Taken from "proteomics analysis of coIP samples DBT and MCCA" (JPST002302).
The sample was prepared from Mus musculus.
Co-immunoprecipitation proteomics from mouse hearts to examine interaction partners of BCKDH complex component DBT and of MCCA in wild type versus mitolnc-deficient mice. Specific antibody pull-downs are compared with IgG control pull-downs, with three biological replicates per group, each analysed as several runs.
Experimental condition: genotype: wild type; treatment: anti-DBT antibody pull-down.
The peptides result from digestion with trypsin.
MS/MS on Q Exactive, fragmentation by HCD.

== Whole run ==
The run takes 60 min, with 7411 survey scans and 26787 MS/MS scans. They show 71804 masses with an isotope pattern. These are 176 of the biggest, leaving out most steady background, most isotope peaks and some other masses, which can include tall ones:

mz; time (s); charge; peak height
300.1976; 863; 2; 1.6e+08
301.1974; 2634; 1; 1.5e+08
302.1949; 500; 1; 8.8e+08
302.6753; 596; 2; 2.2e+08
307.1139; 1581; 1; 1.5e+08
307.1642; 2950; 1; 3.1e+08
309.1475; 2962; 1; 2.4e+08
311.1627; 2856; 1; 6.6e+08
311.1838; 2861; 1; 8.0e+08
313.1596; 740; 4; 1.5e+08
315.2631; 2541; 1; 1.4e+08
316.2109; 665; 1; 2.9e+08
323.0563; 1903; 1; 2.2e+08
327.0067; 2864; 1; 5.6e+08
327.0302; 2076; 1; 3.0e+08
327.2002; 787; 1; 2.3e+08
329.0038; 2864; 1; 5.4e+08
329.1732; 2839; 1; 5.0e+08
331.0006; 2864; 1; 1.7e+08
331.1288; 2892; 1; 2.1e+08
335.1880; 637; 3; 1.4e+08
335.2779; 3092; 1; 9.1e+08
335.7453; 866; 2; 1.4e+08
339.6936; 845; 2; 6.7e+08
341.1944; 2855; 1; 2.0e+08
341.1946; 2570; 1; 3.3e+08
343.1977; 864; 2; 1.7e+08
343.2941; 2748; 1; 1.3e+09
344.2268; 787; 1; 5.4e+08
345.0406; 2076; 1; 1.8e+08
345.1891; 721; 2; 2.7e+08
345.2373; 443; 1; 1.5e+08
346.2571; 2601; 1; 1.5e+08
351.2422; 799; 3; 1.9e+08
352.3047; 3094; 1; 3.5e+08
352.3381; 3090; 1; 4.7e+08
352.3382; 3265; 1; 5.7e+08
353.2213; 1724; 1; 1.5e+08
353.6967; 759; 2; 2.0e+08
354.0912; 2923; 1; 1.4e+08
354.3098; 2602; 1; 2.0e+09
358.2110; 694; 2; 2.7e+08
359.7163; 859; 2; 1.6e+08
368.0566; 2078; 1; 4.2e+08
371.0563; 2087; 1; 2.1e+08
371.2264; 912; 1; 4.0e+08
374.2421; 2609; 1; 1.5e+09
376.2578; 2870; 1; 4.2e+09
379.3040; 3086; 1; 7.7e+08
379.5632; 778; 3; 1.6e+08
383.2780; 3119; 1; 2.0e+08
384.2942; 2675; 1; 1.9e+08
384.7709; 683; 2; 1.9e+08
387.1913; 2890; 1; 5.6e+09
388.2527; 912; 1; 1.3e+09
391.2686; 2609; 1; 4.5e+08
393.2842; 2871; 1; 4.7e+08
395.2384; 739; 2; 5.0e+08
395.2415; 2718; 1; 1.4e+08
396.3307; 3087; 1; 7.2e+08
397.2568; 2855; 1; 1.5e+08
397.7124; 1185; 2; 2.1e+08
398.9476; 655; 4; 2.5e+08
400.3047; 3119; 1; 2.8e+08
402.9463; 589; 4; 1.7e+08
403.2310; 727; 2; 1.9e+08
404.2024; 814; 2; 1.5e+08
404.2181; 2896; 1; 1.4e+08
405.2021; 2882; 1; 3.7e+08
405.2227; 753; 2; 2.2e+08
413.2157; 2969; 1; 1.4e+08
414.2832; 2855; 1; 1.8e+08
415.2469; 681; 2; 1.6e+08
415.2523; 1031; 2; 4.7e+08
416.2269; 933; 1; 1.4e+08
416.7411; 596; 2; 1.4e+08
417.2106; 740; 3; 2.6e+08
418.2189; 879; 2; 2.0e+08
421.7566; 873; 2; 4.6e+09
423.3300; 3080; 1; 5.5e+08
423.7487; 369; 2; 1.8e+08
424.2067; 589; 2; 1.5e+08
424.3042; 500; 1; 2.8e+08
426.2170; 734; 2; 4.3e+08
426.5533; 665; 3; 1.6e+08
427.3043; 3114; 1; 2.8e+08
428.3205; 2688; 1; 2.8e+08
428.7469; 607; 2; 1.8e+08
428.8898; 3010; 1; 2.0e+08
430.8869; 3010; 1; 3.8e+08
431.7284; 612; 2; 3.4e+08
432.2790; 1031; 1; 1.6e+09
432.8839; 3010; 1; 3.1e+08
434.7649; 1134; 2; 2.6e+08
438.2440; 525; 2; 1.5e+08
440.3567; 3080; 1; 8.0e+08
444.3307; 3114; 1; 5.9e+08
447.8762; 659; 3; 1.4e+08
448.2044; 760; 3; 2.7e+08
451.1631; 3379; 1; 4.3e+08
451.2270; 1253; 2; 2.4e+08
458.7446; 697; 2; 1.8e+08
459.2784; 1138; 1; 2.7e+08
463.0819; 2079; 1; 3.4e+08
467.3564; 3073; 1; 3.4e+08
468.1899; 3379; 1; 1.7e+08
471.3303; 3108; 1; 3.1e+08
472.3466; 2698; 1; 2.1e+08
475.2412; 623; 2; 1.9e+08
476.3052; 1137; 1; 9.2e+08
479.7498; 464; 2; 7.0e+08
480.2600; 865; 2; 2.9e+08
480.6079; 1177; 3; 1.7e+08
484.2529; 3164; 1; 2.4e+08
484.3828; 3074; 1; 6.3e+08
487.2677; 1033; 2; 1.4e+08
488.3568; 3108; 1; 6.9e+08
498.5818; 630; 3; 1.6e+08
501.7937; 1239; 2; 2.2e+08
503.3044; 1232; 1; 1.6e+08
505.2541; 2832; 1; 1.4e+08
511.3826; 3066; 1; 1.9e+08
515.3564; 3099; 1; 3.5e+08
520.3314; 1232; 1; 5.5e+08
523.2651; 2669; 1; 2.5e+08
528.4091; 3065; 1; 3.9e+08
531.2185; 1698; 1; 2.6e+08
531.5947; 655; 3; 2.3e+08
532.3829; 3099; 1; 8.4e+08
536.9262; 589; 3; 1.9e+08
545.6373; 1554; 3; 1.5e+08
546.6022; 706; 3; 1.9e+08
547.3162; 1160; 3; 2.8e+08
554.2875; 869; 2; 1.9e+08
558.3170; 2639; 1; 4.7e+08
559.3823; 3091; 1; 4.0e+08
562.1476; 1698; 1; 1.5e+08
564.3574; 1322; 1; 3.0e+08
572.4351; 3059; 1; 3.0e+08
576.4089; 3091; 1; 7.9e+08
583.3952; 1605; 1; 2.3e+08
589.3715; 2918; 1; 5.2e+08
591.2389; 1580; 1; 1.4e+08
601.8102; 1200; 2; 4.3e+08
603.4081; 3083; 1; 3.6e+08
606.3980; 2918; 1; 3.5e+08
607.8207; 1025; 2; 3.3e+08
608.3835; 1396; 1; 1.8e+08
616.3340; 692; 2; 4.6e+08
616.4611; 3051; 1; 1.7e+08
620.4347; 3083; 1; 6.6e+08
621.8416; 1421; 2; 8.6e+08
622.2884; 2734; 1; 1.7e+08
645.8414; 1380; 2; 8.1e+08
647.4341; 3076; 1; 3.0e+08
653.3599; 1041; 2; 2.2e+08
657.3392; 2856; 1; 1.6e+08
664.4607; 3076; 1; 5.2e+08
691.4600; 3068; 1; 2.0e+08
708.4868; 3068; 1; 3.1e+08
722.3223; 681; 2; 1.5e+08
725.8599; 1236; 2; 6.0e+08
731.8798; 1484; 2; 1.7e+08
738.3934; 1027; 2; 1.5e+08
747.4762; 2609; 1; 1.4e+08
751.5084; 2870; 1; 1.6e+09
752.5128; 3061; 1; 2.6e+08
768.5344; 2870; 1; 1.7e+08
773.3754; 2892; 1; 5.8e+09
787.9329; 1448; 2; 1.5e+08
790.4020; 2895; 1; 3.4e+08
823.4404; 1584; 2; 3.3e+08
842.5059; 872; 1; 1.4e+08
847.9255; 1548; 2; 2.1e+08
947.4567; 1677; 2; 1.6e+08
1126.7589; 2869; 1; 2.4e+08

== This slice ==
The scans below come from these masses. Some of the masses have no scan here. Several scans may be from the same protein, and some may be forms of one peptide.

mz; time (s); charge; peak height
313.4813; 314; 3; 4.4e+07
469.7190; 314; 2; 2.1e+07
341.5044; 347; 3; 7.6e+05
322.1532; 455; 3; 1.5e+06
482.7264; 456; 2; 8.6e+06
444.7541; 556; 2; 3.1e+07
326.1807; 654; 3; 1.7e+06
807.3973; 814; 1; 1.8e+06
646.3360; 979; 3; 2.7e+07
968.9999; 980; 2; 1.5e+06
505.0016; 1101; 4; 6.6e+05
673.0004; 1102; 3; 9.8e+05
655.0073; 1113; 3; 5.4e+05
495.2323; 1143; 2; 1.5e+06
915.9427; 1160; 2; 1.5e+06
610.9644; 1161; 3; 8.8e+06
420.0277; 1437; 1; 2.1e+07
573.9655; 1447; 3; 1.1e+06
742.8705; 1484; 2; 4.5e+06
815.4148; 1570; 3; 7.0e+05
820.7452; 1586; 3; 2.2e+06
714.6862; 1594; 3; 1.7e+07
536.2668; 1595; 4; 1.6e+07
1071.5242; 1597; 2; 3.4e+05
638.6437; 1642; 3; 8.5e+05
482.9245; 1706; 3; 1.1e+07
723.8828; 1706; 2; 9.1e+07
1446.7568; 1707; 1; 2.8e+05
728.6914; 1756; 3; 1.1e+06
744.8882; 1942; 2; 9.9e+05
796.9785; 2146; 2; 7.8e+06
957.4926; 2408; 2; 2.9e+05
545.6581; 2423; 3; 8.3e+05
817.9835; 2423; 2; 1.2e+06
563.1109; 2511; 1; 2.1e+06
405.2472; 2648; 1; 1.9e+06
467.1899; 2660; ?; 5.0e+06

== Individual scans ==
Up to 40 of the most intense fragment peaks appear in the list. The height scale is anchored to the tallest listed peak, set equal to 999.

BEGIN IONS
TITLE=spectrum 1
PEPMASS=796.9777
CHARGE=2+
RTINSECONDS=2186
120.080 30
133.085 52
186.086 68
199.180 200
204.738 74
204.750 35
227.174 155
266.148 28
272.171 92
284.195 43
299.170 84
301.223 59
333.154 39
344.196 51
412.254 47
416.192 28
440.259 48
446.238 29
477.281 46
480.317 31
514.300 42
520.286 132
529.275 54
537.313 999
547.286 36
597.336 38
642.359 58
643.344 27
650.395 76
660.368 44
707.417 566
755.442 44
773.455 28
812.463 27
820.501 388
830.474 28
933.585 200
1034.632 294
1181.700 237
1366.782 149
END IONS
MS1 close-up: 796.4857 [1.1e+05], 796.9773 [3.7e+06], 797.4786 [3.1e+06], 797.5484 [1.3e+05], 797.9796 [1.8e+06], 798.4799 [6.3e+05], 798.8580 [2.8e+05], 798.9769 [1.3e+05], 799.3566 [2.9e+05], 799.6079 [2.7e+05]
Labelled peaks: y2+ +PR 272.171, y4+ +PA 440.259, y5+ +P 537.313, y6+ +I 650.395, y7+ +G 707.417, y8+ +I 820.501, y9+ +L 933.585, y10+ +T 1034.632, y11+ +F 1181.700, y13+ +GQ 1366.782, b2+ +LL 227.174, b3+ +G 284.195, b4+ +Q 412.254, b6+ +FT 660.368, b7+ +L 773.455, y5-NH3+ 520.286, b6-H2O+ 642.359, b6-NH3+ 643.344, b7-H2O+ 755.442, a2+ 199.180, internal GQ 186.086, internal PPA 266.148, internal LGQ 299.170, internal GQF 333.154, internal LGQF 446.238, F immonium 120.080
Ranked matches:
1. LLGQFTLIGIPPAPR | 99%

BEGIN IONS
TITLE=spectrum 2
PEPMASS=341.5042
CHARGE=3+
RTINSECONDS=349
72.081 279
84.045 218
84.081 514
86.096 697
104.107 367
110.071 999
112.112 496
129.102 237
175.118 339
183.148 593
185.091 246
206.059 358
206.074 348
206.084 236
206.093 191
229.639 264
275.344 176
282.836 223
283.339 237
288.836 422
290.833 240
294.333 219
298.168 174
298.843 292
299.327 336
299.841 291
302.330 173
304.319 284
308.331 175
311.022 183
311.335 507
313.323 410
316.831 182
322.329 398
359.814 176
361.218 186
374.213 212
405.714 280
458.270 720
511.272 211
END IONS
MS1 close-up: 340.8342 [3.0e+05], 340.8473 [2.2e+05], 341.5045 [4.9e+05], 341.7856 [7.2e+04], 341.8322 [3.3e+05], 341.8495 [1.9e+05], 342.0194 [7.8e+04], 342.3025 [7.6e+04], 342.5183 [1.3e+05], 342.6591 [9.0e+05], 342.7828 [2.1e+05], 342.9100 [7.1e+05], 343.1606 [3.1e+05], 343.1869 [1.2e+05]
Labelled peaks: y1+ +R 175.118, y3+ +SV 361.218, y4+ +P 458.270, y4++ 229.639, y5++ +H 298.168, y8++ +SGA 405.714, a2+ 185.091, V immonium 72.081, H immonium 110.071
Ranked matches:
1. DPSGAHPSVR | 99%

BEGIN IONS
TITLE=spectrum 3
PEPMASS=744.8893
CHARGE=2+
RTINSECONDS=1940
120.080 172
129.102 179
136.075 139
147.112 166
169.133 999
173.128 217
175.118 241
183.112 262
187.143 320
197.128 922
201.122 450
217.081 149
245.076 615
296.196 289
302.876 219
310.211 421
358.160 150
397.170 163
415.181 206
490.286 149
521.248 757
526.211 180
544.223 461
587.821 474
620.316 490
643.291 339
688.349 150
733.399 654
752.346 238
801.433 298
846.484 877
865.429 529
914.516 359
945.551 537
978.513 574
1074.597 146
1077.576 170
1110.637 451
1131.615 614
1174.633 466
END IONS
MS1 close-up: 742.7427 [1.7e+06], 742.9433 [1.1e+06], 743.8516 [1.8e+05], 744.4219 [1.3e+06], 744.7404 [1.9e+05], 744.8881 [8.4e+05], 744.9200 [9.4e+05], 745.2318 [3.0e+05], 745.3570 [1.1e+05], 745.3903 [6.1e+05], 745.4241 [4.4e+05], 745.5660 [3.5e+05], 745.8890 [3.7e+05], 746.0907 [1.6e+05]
Labelled peaks: y1+ +R 175.118, y5+ 521.248, y6+ +V 620.316, y7+ +L 733.399, y8+ +I 846.484, y9+ +V 945.551, y10+ +E 1074.597, y11+ +G 1131.615, b2+ +(ac)-SD 245.076, b3+ +I 358.160, b4+ +G 415.181, b5+ +E 544.223, b6+ +V 643.291, b4-H2O+ 397.170, b5-H2O+ 526.211, a2+ 217.081
Ranked matches:
1. (ac)-SDIGEVILVGGMTR | 75%

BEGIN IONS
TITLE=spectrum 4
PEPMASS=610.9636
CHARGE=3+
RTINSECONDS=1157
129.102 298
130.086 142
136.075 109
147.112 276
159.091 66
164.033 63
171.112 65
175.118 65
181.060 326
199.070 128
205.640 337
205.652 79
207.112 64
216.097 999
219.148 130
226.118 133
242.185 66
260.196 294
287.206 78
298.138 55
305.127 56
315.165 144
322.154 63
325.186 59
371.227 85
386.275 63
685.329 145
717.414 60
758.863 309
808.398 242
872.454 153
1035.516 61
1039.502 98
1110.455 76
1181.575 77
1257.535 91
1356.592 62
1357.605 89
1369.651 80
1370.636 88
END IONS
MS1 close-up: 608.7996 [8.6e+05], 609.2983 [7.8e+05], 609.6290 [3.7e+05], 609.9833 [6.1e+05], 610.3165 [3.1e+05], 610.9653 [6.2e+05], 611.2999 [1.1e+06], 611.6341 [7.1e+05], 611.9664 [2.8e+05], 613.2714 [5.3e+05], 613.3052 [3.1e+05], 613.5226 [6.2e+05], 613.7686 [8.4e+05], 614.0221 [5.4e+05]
Labelled peaks: y1+ +K 147.112, y2+ +I 260.196, y6+ 717.414, y9+ +D(na)GQ 1039.502, y11+ +AA 1181.575, y13+ +ST 1369.651, y13++ 685.329, y14++ +F 758.863, y15++ +V 808.398, b2+ +SQ 216.097, b3+ +V 315.165, y1-H2O+ 129.102, y1-NH3+ 130.086, y2-H2O+ 242.185, y3-H2O+ 371.227, b2-NH3+ 199.070, b3-NH3+ 298.138
Ranked matches:
1. SQVFSTAADGQTQVEIK plus a sodium ion in place of a proton (+21.982 Da), site not determined | 90%

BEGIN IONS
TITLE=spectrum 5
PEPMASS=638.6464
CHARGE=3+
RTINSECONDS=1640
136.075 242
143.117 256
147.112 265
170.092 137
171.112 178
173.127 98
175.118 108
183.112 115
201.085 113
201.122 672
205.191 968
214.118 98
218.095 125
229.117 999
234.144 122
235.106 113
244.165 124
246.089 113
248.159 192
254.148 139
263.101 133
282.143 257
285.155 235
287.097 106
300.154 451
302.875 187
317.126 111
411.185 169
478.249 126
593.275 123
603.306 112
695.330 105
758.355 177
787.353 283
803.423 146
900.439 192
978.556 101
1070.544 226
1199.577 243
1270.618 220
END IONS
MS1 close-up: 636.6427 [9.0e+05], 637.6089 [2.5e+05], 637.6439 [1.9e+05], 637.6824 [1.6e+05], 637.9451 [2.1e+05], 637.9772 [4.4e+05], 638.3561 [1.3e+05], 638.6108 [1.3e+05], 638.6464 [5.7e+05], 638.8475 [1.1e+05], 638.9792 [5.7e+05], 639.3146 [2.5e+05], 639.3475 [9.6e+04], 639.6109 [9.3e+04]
Labelled peaks: y1+ +K 147.112, y2+ +T 248.159, y4+ +TE 478.249, y5+ +D 593.275, y6+ +H(cam) 787.353, y7+ +I 900.439, y9+ +GI 1070.544, y10+ +E 1199.577, y11+ +A 1270.618, y13++ +NM 758.355, b2+ +VE 229.117, b3+ +A 300.154, b3-H2O+ 282.143, a2+ 201.122, internal AV-CO 143.117, internal AV 171.112, internal EA 201.085, internal VN 214.118, internal NM-CO 218.095, internal NM 246.089, internal AVN 285.155, internal NMA 317.126
Ranked matches:
1. VEAVNMAEGIIH(cam)DTETK | 90%

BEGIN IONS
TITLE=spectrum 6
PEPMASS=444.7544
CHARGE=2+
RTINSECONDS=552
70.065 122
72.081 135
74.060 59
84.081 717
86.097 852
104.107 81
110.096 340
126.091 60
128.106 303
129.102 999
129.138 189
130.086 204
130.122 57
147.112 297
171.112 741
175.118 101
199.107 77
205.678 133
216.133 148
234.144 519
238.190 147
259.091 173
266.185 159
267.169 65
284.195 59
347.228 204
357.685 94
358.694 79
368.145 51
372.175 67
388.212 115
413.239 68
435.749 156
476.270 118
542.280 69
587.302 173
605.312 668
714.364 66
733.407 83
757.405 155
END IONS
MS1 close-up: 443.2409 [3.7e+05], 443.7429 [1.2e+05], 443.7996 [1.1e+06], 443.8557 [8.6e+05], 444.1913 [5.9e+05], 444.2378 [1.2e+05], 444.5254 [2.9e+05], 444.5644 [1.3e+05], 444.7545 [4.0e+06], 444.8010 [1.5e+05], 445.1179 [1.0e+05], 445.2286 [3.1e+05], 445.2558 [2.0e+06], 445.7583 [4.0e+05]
Labelled peaks: y1+ +K 147.112, y2+ +S 234.144, y3+ +I 347.228, y4+ +E 476.270, y5+ +E 605.312, y6+ +K 733.407, b2+ +(ac)-LK 284.195, b3+ +E 413.239, b4+ +E 542.280, y1-H2O+ 129.102, y1-NH3+ 130.086, y2-H2O+ 216.133, y5-H2O+ 587.302, y6-NH3++ 358.694, b2-H2O+ 266.185, b2-NH3+ 267.169, a1+ 128.106, precursor-H2O++ 435.749, internal EE 259.091, internal EEI 372.175, K-NH3 immonium 84.081, L/I immonium 86.097
Ranked matches:
1. (ac)-LKEEISK | 90%

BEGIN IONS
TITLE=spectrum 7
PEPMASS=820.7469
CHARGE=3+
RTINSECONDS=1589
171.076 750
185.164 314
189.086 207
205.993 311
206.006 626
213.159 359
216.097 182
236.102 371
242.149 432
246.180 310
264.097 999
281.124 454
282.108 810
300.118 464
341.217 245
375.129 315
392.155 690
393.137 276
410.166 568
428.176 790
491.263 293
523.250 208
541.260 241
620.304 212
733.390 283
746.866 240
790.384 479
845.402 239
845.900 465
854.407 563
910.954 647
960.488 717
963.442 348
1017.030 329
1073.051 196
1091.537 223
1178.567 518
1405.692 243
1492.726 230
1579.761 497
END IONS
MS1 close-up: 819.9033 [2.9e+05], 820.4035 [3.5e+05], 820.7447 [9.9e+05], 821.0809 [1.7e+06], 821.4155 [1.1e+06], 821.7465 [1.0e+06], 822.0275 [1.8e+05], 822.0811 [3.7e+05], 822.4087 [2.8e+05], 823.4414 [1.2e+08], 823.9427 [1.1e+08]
Labelled peaks: y2+ +VK 246.180, y4+ +NM 491.263, y5+ +E 620.304, y6+ +I 733.390, y8+ +DD 963.442, y9+ +K 1091.537, y10+ +S 1178.567, y13+ +GGL 1405.692, y14+ +S 1492.726, y14++ 746.866, y15+ +S 1579.761, y15++ 790.384, y16++ +Q 854.407, y17++ +I 910.954, y18++ +V 960.488, y19++ +I 1017.030, b2+ +(ac)-EQ 300.118, b3+ +Q 428.176, b4+ +I 541.260, y16-H2O++ 845.402, y16-NH3++ 845.900, b2-H2O+ 282.108, b3-H2O+ 410.166, b4-H2O+ 523.250, internal IV-CO 185.164, internal IV 213.159, internal QS 216.097, internal QI 242.149, internal QIV 341.217, internal ENM 375.129
Ranked matches:
1. (ac)-EQQIVIQSSGGLSKDDIENMVK | 45%

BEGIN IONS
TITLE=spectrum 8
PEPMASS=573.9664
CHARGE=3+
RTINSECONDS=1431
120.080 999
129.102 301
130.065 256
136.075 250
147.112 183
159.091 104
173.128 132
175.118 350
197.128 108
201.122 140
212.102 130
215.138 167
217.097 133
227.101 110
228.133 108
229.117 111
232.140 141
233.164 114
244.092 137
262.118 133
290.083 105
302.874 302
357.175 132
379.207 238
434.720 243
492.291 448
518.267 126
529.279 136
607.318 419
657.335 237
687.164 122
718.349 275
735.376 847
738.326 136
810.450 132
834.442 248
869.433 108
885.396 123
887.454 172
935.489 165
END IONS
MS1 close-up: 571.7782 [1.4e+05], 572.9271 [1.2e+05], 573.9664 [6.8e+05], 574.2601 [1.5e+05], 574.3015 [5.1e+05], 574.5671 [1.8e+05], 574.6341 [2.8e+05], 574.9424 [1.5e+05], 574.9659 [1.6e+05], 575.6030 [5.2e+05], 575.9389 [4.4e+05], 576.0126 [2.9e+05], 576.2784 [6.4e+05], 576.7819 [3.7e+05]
Labelled peaks: y1+ +R 175.118, y2+ +G 232.140, y3+ +F 379.207, y4+ +L 492.291, y5+ +D 607.318, y6+ +Q 735.376, y7+ +V 834.442, y8+ +T 935.489, b4+ 529.279, b5+ +Q 657.335, y6-NH3+ 718.349, b7-H2O++ 434.720, a2+ 217.097, internal TV-CO 173.128, internal TV 201.122, internal VQ 228.133, internal DL 229.117, internal QD 244.092, internal QDL 357.175, F immonium 120.080
Ranked matches:
1. M(ox)PK(cam)VQQTVQDLFGR | 70%

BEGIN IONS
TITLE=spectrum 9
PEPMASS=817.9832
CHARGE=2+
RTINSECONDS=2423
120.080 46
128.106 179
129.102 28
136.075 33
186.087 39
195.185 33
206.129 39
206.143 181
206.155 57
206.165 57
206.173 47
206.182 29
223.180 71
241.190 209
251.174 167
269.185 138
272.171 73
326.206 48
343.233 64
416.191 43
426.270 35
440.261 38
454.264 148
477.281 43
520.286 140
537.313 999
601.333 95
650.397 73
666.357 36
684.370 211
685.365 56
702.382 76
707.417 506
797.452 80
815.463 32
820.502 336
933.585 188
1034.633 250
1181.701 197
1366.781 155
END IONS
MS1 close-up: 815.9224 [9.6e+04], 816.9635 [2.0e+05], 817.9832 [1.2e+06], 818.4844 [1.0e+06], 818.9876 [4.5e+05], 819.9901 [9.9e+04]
Compared with scan 1, this peptide measures about 42.01 Da heavier. The peaks in common include scan 1's y5+, y6+, y7+, y8+, y9+, y10+, y11+ and y13+. Shifted by that mass: that scan's b2+ to 269.185, b3+ to 326.206, b4+ to 454.264, b6+ to 702.382, b7+ to 815.463.
Labelled peaks: y2+ +PR 272.171, y4+ +PA 440.261, y5+ +P 537.313, y6+ +I 650.397, y7+ +G 707.417, y8+ +I 820.502, y9+ +L 933.585, y10+ +T 1034.633, y11+ +F 1181.701, y13+ +GQ 1366.781, b2+ +(ac)-LL 269.185, b3+ +G 326.206, b4+ +Q 454.264, b5+ +F 601.333, b6+ +T 702.382, b7+ +L 815.463, y5-NH3+ 520.286, b2-H2O+ 251.174, b6-H2O+ 684.370, b7-H2O+ 797.452, a1+ 128.106, a2+ 241.190, a4+ 426.270, internal GQ 186.087, F immonium 120.080
Ranked matches:
1. (ac)-LLGQFTLIGIPPAPR | 85%

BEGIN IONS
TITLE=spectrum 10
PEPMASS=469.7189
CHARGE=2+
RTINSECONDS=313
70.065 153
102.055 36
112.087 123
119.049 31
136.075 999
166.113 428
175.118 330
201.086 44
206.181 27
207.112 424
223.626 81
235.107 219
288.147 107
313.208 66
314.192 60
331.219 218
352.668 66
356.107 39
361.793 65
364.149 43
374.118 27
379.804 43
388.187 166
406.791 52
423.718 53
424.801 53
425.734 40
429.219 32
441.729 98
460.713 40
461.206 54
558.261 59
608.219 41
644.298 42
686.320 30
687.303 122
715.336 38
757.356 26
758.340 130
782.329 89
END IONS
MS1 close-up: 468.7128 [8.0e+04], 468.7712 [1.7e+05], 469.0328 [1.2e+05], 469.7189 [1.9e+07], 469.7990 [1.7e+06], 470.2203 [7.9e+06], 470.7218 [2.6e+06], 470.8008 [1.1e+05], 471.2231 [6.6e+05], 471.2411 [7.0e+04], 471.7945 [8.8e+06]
Labelled peaks: y1+ +R 175.118, y2+ +R 331.219, y4++ +ED 288.147, y5++ +E 352.668, y6++ +A 388.187, b2+ +YA 235.107, b3+ +E 364.149, b5+ +ED 608.219, y2-H2O+ 313.208, y2-NH3+ 314.192, y3-NH3+ 429.219, y4-NH3+ 558.261, y5-H2O+ 686.320, y5-NH3+ 687.303, y6-H2O+ 757.356, y6-NH3+ 758.340, a2+ 207.112, precursor-H2O++ 460.713, precursor-NH3++ 461.206, internal AE 201.086, internal EED-H2O 356.107, internal EED 374.118, E immonium 102.055, R-NH3 immonium 112.087, Y immonium 136.075
Ranked matches:
1. YAEEDRR | 99%

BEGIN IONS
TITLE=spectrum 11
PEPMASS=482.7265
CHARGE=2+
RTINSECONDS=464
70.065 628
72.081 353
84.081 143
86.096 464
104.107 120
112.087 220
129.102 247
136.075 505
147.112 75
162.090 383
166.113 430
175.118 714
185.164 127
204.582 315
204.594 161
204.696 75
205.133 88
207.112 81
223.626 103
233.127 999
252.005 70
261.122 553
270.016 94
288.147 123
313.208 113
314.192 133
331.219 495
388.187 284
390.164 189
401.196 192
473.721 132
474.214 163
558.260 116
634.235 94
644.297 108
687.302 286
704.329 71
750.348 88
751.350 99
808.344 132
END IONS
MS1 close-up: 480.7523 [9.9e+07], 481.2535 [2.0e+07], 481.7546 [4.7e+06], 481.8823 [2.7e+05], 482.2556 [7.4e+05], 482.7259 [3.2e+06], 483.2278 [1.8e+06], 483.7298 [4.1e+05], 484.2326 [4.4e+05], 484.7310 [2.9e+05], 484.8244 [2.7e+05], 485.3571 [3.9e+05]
Relative to scan 10, this peptide measures about 26.02 Da heavier. Shared peaks include scan 10's y1+, y2+, y4++ and y6++. Shifted by that mass: scan 10's b2+ to 261.122, b3+ to 390.164, b5+ to 634.235.
Labelled peaks: y1+ +R 175.118, y2+ +R 331.219, y4++ +ED 288.147, y5+ +E 704.329, y6++ +A 388.187, b2+ +(+26)-YA 261.122, b3+ +E 390.164, b5+ +ED 634.235, y2-H2O+ 313.208, y2-NH3+ 314.192, y4-NH3+ 558.260, y5-NH3+ 687.302, a1+ 162.090, a2+ 233.127, precursor-H2O++ 473.721, precursor-NH3++ 474.214, R-NH3 immonium 112.087, Y immonium 136.075
Ranked matches:
1. (+26)-YAEEDRR | 85%

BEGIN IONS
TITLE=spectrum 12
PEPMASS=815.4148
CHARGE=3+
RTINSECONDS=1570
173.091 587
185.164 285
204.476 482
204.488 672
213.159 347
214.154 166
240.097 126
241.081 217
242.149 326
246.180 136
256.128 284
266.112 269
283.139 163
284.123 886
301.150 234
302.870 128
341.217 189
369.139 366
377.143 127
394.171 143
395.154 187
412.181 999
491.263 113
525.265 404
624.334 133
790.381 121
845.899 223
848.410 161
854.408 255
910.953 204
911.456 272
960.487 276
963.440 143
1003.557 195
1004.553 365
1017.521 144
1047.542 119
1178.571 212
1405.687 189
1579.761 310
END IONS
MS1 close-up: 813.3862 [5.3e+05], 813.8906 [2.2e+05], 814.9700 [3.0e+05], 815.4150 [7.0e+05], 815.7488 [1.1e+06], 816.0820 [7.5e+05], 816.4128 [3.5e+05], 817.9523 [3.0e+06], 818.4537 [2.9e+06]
Labelled peaks: y2+ +VK 246.180, y4+ +NM 491.263, y7+ +DIE 848.410, y8+ +D 963.440, y10+ +SK 1178.571, y13+ +GGL 1405.687, y15+ +SS 1579.761, y15++ 790.381, y16++ +Q 854.408, y17++ +I 910.953, y18++ +V 960.487, b2+ +(+26)-EQ 284.123, b3+ +Q 412.181, b4+ +I 525.265, b5+ +V 624.334, y16-NH3++ 845.899, b2-H2O+ 266.112, b3-H2O+ 394.171, b3-NH3+ 395.154, a2+ 256.128, internal IV-CO 185.164, internal IV 213.159, internal QI-CO 214.154, internal QI 242.149, internal QIV 341.217, y17++ iso1 911.456
Ranked matches:
1. (+26)-EQQIVIQSSGGLSKDDIENMVK | 90%

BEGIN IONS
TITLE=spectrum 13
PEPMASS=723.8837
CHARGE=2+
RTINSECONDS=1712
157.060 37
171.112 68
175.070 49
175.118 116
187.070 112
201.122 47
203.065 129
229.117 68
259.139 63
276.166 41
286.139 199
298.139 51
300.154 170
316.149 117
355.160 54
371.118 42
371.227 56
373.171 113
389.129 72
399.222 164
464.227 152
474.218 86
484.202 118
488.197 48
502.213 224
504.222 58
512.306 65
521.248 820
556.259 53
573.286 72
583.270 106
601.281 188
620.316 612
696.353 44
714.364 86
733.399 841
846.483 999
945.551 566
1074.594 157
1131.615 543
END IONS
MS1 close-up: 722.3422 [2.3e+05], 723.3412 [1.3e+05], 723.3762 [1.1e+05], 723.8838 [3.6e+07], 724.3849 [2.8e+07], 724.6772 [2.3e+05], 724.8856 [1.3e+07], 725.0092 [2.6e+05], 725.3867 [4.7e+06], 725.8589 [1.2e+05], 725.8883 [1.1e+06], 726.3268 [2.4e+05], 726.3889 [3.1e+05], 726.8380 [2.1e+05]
Labelled peaks: y1+ +R 175.118, y2+ +T 276.166, y4+ +GM 464.227, y5+ +G 521.248, y6+ +V 620.316, y7+ +L 733.399, y8+ +I 846.483, y9+ +V 945.551, y10+ +E 1074.594, y11+ +G 1131.615, b2+ +SD 203.065, b3+ +I 316.149, b4+ +G 373.171, b5+ +E 502.213, b6+ +V 601.281, b7+ +I 714.364, y2-NH3+ 259.139, y5-NH3+ 504.222, b3-H2O+ 298.139, b4-H2O+ 355.160, b5-H2O+ 484.202, b6-H2O+ 583.270, b7-H2O+ 696.353, a2+ 175.070, a5+ 474.218, a6+ 573.286, internal IG 171.112, internal GE 187.070, internal DI-CO 201.122, internal DI 229.117, internal DIG 286.139, internal IGE 300.154, internal IGEV 399.222
Ranked matches:
1. SDIGEVILVGGMTR | 99%

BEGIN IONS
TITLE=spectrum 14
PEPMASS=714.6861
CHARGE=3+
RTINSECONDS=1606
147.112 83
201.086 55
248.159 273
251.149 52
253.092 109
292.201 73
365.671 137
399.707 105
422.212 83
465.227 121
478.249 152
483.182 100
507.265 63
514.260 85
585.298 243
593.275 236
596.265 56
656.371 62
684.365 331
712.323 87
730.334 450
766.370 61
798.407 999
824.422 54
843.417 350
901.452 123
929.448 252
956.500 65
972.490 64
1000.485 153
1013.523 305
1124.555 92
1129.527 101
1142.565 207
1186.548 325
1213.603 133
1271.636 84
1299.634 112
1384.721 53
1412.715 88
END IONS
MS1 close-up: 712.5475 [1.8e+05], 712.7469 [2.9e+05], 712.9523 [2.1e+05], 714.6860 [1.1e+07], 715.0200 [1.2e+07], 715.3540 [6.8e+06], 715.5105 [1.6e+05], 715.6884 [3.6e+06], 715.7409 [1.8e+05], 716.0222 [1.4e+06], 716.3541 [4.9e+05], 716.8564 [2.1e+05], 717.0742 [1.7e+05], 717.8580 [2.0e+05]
Against scan 5, this peptide measures about 228.12 Da heavier. Shared peaks include that scan's y1+, y2+, y4+ and y5+.
Labelled peaks: y1+ +K 147.112, y2+ +T 248.159, y4+ +TE 478.249, y5+ +D 593.275, y6+ +H 730.334, y6++ 365.671, y7+ +I 843.417, y7++ 422.212, y8+ +I 956.500, y9+ +G 1013.523, y9++ 507.265, y10+ +E 1142.565, y11+ +A 1213.603, b4+ 514.260, b5+ +A 585.298, b6+ +V 684.365, b7+ +N 798.407, b7++ 399.707, b8+ +M 929.448, b8++ 465.227, b9+ +A 1000.485, b10+ +E 1129.527, b11+ +G 1186.548, b12+ +I 1299.634, b13+ +I 1412.715, y6-H2O+ 712.323, y10-H2O+ 1124.555, a6+ 656.371, a8+ 901.452, a9+ 972.490, a12+ 1271.636, a13+ 1384.721, internal EA 201.086, internal IH 251.149, internal HD 253.092, internal HDTE 483.182
Ranked matches:
1. ERVEAVNMAEGIIHDTETK | 98%

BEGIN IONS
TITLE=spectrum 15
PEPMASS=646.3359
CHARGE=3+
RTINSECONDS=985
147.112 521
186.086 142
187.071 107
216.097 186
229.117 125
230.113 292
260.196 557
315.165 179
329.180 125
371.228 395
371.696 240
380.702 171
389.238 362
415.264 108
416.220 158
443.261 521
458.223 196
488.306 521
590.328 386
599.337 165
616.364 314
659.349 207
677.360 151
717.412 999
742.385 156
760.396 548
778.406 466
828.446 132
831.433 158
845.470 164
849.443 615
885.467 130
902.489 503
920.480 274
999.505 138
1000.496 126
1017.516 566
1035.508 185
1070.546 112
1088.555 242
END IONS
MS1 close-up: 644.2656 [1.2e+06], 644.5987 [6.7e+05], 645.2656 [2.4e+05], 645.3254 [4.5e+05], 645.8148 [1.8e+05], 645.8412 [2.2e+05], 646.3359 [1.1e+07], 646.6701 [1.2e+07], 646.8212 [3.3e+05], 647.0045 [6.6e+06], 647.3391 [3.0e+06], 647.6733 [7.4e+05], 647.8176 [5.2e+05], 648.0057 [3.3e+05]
Compared with scan 4, this peptide measures about 106.12 Da heavier. Recurring here: scan 4's y1+, y2+ and y6+.
Labelled peaks: y1+ +K 147.112, y2+ +I 260.196, y3+ +E 389.238, y4+ +V 488.306, y5+ +Q 616.364, y6+ +T 717.412, y7+ +Q 845.470, y8+ +G 902.489, y9+ +D 1017.516, y10+ +A 1088.555, b4+ 443.261, b5+ +F 590.328, b6+ +S 677.360, b7+ +T 778.406, b8+ +A 849.443, b9+ +A 920.480, b10+ +D 1035.508, y3-H2O+ 371.228, y5-NH3+ 599.337, y7-NH3+ 828.446, y8-NH3+ 885.467, y9-H2O+ 999.505, y9-NH3+ 1000.496, y10-H2O+ 1070.546, b6-H2O+ 659.349, b7-H2O+ 760.396, b7-H2O++ 380.702, b8-H2O+ 831.433, b8-H2O++ 416.220, a4+ 415.264, internal GQ 186.086, internal AD 187.071, internal SQ 216.097, internal VE 229.117, internal QT 230.113, internal SQV 315.165, internal TQV 329.180, internal TQVE 458.223
Ranked matches:
1. KSQVFSTAADGQTQVEIK | 99%

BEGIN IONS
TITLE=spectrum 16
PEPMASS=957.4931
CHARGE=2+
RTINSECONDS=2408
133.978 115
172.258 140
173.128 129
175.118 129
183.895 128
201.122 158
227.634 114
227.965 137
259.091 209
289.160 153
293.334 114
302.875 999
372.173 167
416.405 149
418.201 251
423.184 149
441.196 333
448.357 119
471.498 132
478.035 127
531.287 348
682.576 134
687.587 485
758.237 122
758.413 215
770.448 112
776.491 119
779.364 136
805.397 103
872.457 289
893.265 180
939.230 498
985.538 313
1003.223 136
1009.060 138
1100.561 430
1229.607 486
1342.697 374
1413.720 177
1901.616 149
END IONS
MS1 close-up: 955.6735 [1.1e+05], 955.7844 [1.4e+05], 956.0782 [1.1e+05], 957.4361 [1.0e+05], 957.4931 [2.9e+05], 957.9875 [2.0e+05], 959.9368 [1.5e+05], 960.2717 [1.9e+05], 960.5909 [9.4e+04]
Labelled peaks: y1+ +R 175.118, y2+ +N 289.160, y3+ +E 418.201, y4+ +I 531.287, y6+ +QV 758.413, y7+ +N 872.457, y8+ +L 985.538, y9+ +D 1100.561, y10+ +E 1229.607, y11+ +L 1342.697, b2+ +EE 259.091, b3+ +I 372.173, b4-H2O+ 441.196, internal IS-CO 173.128, internal IS 201.122
Ranked matches:
1. EEISLLEDLNQVIENR | 99%

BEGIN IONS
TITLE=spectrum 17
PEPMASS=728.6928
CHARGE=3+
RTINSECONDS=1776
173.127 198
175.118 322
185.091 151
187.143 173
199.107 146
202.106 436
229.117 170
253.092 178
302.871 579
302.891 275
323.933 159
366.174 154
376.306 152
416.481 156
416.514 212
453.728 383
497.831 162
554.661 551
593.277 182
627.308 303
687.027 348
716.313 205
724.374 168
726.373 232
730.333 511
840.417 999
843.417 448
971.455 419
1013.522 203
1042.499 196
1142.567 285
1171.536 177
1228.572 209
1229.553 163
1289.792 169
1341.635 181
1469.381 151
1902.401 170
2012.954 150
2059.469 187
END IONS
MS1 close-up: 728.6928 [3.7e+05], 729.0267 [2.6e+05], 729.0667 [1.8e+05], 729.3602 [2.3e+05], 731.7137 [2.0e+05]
Labelled peaks: none made
Ranked matches: none found

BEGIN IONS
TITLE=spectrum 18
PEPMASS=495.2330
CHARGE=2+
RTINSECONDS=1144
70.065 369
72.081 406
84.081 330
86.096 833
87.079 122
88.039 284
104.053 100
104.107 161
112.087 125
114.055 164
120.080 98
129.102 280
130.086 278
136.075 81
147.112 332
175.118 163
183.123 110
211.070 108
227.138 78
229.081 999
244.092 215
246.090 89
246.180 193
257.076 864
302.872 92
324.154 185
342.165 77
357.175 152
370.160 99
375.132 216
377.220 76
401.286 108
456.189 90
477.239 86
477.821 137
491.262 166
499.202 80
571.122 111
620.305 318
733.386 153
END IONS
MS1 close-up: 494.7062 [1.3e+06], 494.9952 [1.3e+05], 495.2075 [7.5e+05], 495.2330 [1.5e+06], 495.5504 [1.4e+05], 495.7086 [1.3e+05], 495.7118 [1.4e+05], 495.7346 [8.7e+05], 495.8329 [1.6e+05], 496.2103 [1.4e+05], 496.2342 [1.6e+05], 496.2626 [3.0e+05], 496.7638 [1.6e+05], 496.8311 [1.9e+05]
Labelled peaks: y1+ +K 147.112, y2+ +V 246.180, y3+ +M 377.220, y4+ +N 491.262, y5+ +E 620.305, y6+ +I 733.386, b2+ +(+26)-DD 257.076, b3+ +I 370.160, b4+ +E 499.202, y1-H2O+ 129.102, y1-NH3+ 130.086, a1+ 114.055, a2+ 229.081, a3+ 342.165, internal EN 244.092, internal NM 246.090, internal IEN 357.175, internal ENM 375.132, V immonium 72.081, K-NH3 immonium 84.081, L/I immonium 86.096, D immonium 88.039, M immonium 104.053
Ranked matches:
1. (+26)-DDIENMVK | 85%

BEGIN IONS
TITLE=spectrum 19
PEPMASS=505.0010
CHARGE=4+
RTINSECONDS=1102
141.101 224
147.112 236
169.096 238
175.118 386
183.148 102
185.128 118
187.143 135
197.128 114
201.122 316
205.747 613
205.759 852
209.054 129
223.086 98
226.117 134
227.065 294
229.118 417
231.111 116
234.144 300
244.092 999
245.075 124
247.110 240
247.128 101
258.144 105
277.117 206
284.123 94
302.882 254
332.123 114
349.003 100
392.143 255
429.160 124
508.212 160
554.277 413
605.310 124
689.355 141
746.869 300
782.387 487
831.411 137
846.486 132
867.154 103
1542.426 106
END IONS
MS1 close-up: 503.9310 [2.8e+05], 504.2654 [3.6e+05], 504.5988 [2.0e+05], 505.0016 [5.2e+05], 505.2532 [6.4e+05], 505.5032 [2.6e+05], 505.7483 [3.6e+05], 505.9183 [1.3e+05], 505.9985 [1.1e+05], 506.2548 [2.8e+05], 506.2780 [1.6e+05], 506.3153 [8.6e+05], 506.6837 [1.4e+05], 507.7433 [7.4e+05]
Relative to scan 6, this peptide measures about 1128.48 Da heavier. The peaks in common include scan 6's y1+, y2+ and y5+.
Labelled peaks: y1+ +K 147.112, y2+ +S 234.144, y5+ +EEI 605.310, y7+ +LK 846.486, y11++ 689.355, y12++ +D 746.869, y13++ +A 782.387, y14+++ +P 554.277, b2+ +DQ 244.092, b2-NH3+ 227.065, internal PAD 284.123
Ranked matches:
1. DQLPADEC(cam)NKLKEEISK | 99%

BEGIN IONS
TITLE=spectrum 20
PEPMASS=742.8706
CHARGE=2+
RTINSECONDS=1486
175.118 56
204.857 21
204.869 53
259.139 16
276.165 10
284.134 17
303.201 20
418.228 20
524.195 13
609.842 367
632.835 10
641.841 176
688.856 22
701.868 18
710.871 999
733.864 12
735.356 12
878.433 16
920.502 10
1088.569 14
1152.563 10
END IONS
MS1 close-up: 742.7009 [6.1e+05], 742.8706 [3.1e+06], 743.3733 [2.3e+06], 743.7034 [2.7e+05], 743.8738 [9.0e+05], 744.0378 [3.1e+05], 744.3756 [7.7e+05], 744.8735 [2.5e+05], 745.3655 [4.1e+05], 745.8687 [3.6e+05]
Labelled peaks: y1+ +R 175.118, y2+ +T 276.165, y12++ 641.841, b5+ 524.195, y2-NH3+ 259.139, y11-NH3+ 1152.563, y12-CH4SO++ 609.842, y12-H2O++ 632.835, precursor-CH4SO++ 710.871, precursor-H2O++ 733.864
Ranked matches:
1. SDIGEVILVGGM(ox)TR and a sodium ion in place of a proton (+21.982 Da), position not fixed by the fragments | 40%

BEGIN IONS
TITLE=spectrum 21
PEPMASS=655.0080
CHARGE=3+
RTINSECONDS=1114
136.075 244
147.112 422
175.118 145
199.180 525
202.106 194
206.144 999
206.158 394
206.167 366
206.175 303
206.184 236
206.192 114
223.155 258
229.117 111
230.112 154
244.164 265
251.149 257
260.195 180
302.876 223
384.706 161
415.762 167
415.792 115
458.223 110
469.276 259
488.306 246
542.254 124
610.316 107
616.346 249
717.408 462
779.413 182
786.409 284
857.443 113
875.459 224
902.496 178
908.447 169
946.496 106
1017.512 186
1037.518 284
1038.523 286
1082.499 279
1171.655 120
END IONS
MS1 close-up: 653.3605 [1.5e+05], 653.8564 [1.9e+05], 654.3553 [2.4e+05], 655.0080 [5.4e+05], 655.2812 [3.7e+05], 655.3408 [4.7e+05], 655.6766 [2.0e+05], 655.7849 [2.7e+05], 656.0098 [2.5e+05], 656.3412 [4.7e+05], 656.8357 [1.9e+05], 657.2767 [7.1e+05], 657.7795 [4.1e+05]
Compared with scan 15, the neutral mass is about 26.02 Da heavier. Recurring here: that scan's y1+, y2+, y4+, y6+, y8+ and y9+. Shifted by that mass: that scan's b4+ to 469.276, b5+ to 616.346, b8+ to 875.459, b9+ to 946.496.
Labelled peaks: y1+ +K 147.112, y2+ +I 260.195, y4+ +VE 488.306, y6+ +TQ 717.408, y8+ +GQ 902.496, y9+ +D 1017.512, b4+ 469.276, b5+ +F 616.346, b8+ +STA 875.459, b9+ +A 946.496, b7-H2O+ 786.409, b8-H2O+ 857.443, internal TQVE 458.223
Ranked matches:
1. (+26)-KSQVFSTAADGQTQVEIK | 75%

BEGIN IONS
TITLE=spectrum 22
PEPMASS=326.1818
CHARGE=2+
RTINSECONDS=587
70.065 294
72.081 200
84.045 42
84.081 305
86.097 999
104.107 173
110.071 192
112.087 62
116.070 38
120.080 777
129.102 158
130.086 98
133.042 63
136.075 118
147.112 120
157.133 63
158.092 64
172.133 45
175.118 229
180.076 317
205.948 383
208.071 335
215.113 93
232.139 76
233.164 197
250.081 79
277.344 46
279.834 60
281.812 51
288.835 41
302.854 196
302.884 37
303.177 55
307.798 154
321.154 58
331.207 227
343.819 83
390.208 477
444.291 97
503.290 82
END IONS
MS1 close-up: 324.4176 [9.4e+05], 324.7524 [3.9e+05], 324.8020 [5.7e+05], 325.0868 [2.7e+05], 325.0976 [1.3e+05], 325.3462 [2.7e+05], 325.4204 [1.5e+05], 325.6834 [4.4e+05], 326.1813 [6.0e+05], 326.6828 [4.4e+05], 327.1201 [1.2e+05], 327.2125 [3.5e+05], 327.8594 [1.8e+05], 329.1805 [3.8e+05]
Labelled peaks: none made
Ranked matches: unidentified

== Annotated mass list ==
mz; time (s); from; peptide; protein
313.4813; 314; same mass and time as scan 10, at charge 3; YAEEDRR; Hspa9
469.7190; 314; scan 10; YAEEDRR; Hspa9
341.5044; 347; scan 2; DPSGAHPSVR; Khdrbs1
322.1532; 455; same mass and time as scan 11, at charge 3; (+26)-YAEEDRR; Hspa9
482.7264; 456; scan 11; (+26)-YAEEDRR; Hspa9
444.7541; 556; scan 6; (ac)-LKEEISK; Hspa9
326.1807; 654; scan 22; no label; -
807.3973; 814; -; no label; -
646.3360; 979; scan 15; KSQVFSTAADGQTQVEIK; Hspa9
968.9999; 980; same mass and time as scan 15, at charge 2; KSQVFSTAADGQTQVEIK; Hspa9
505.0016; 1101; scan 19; DQLPADEC(cam)NKLKEEISK; Hspa9
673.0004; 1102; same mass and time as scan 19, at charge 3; DQLPADEC(cam)NKLKEEISK; Hspa9
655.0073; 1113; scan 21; (+26)-KSQVFSTAADGQTQVEIK (uncertain); Hspa9, if the peptide is right
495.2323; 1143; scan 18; (+26)-DDIENMVK; Hspa9
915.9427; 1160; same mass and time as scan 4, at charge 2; SQVFSTAADGQTQVEIK + a sodium ion in place of a proton (+21.982 Da) (site open); Hspa9
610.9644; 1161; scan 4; SQVFSTAADGQTQVEIK with a sodium ion in place of a proton (+21.982 Da) (unlocalised); Hspa9
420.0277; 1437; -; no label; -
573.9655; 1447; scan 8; M(ox)PK(cam)VQQTVQDLFGR (uncertain); Hspa9, if the peptide is right
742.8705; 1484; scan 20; SDIGEVILVGGM(ox)TR + a sodium ion in place of a proton (+21.982 Da) (site open) (only a guess); Hspa9, if the peptide is right
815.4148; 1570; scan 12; (+26)-EQQIVIQSSGGLSKDDIENMVK; Hspa9
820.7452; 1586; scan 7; (ac)-EQQIVIQSSGGLSKDDIENMVK (only a guess); Hspa9, if the peptide is right
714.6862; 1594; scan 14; ERVEAVNMAEGIIHDTETK; Hspa9
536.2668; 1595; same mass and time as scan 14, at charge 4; ERVEAVNMAEGIIHDTETK; Hspa9
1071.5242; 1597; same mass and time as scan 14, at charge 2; ERVEAVNMAEGIIHDTETK; Hspa9
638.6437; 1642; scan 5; VEAVNMAEGIIH(cam)DTETK; Hspa9
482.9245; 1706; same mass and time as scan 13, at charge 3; SDIGEVILVGGMTR; Hspa9
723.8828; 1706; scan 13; SDIGEVILVGGMTR; Hspa9
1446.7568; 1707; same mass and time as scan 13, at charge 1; SDIGEVILVGGMTR; Hspa9
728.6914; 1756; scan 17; no label; -
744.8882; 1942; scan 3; (ac)-SDIGEVILVGGMTR (uncertain); Hspa9, if the peptide is right
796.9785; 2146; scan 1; LLGQFTLIGIPPAPR; Hspa9
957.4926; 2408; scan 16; EEISLLEDLNQVIENR; Srl
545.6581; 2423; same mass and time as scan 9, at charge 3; (ac)-LLGQFTLIGIPPAPR; Hspa9
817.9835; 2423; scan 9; (ac)-LLGQFTLIGIPPAPR; Hspa9
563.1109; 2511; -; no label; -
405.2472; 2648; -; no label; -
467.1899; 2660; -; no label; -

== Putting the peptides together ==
- Scans 1, 4, 5, 6, 9, 10, 11, 12, 13, 14, 15, 18 and 19: 11 peptides of Stress-70 protein, mitochondrial (Hspa9, P38647). These scans cover residues 378-391, 468-485, 499-513, 542-563, 568-574, 577-595 and 601-617 of its 679 residues. Scans 3, 7, 8, 20 and 21 may belong here too.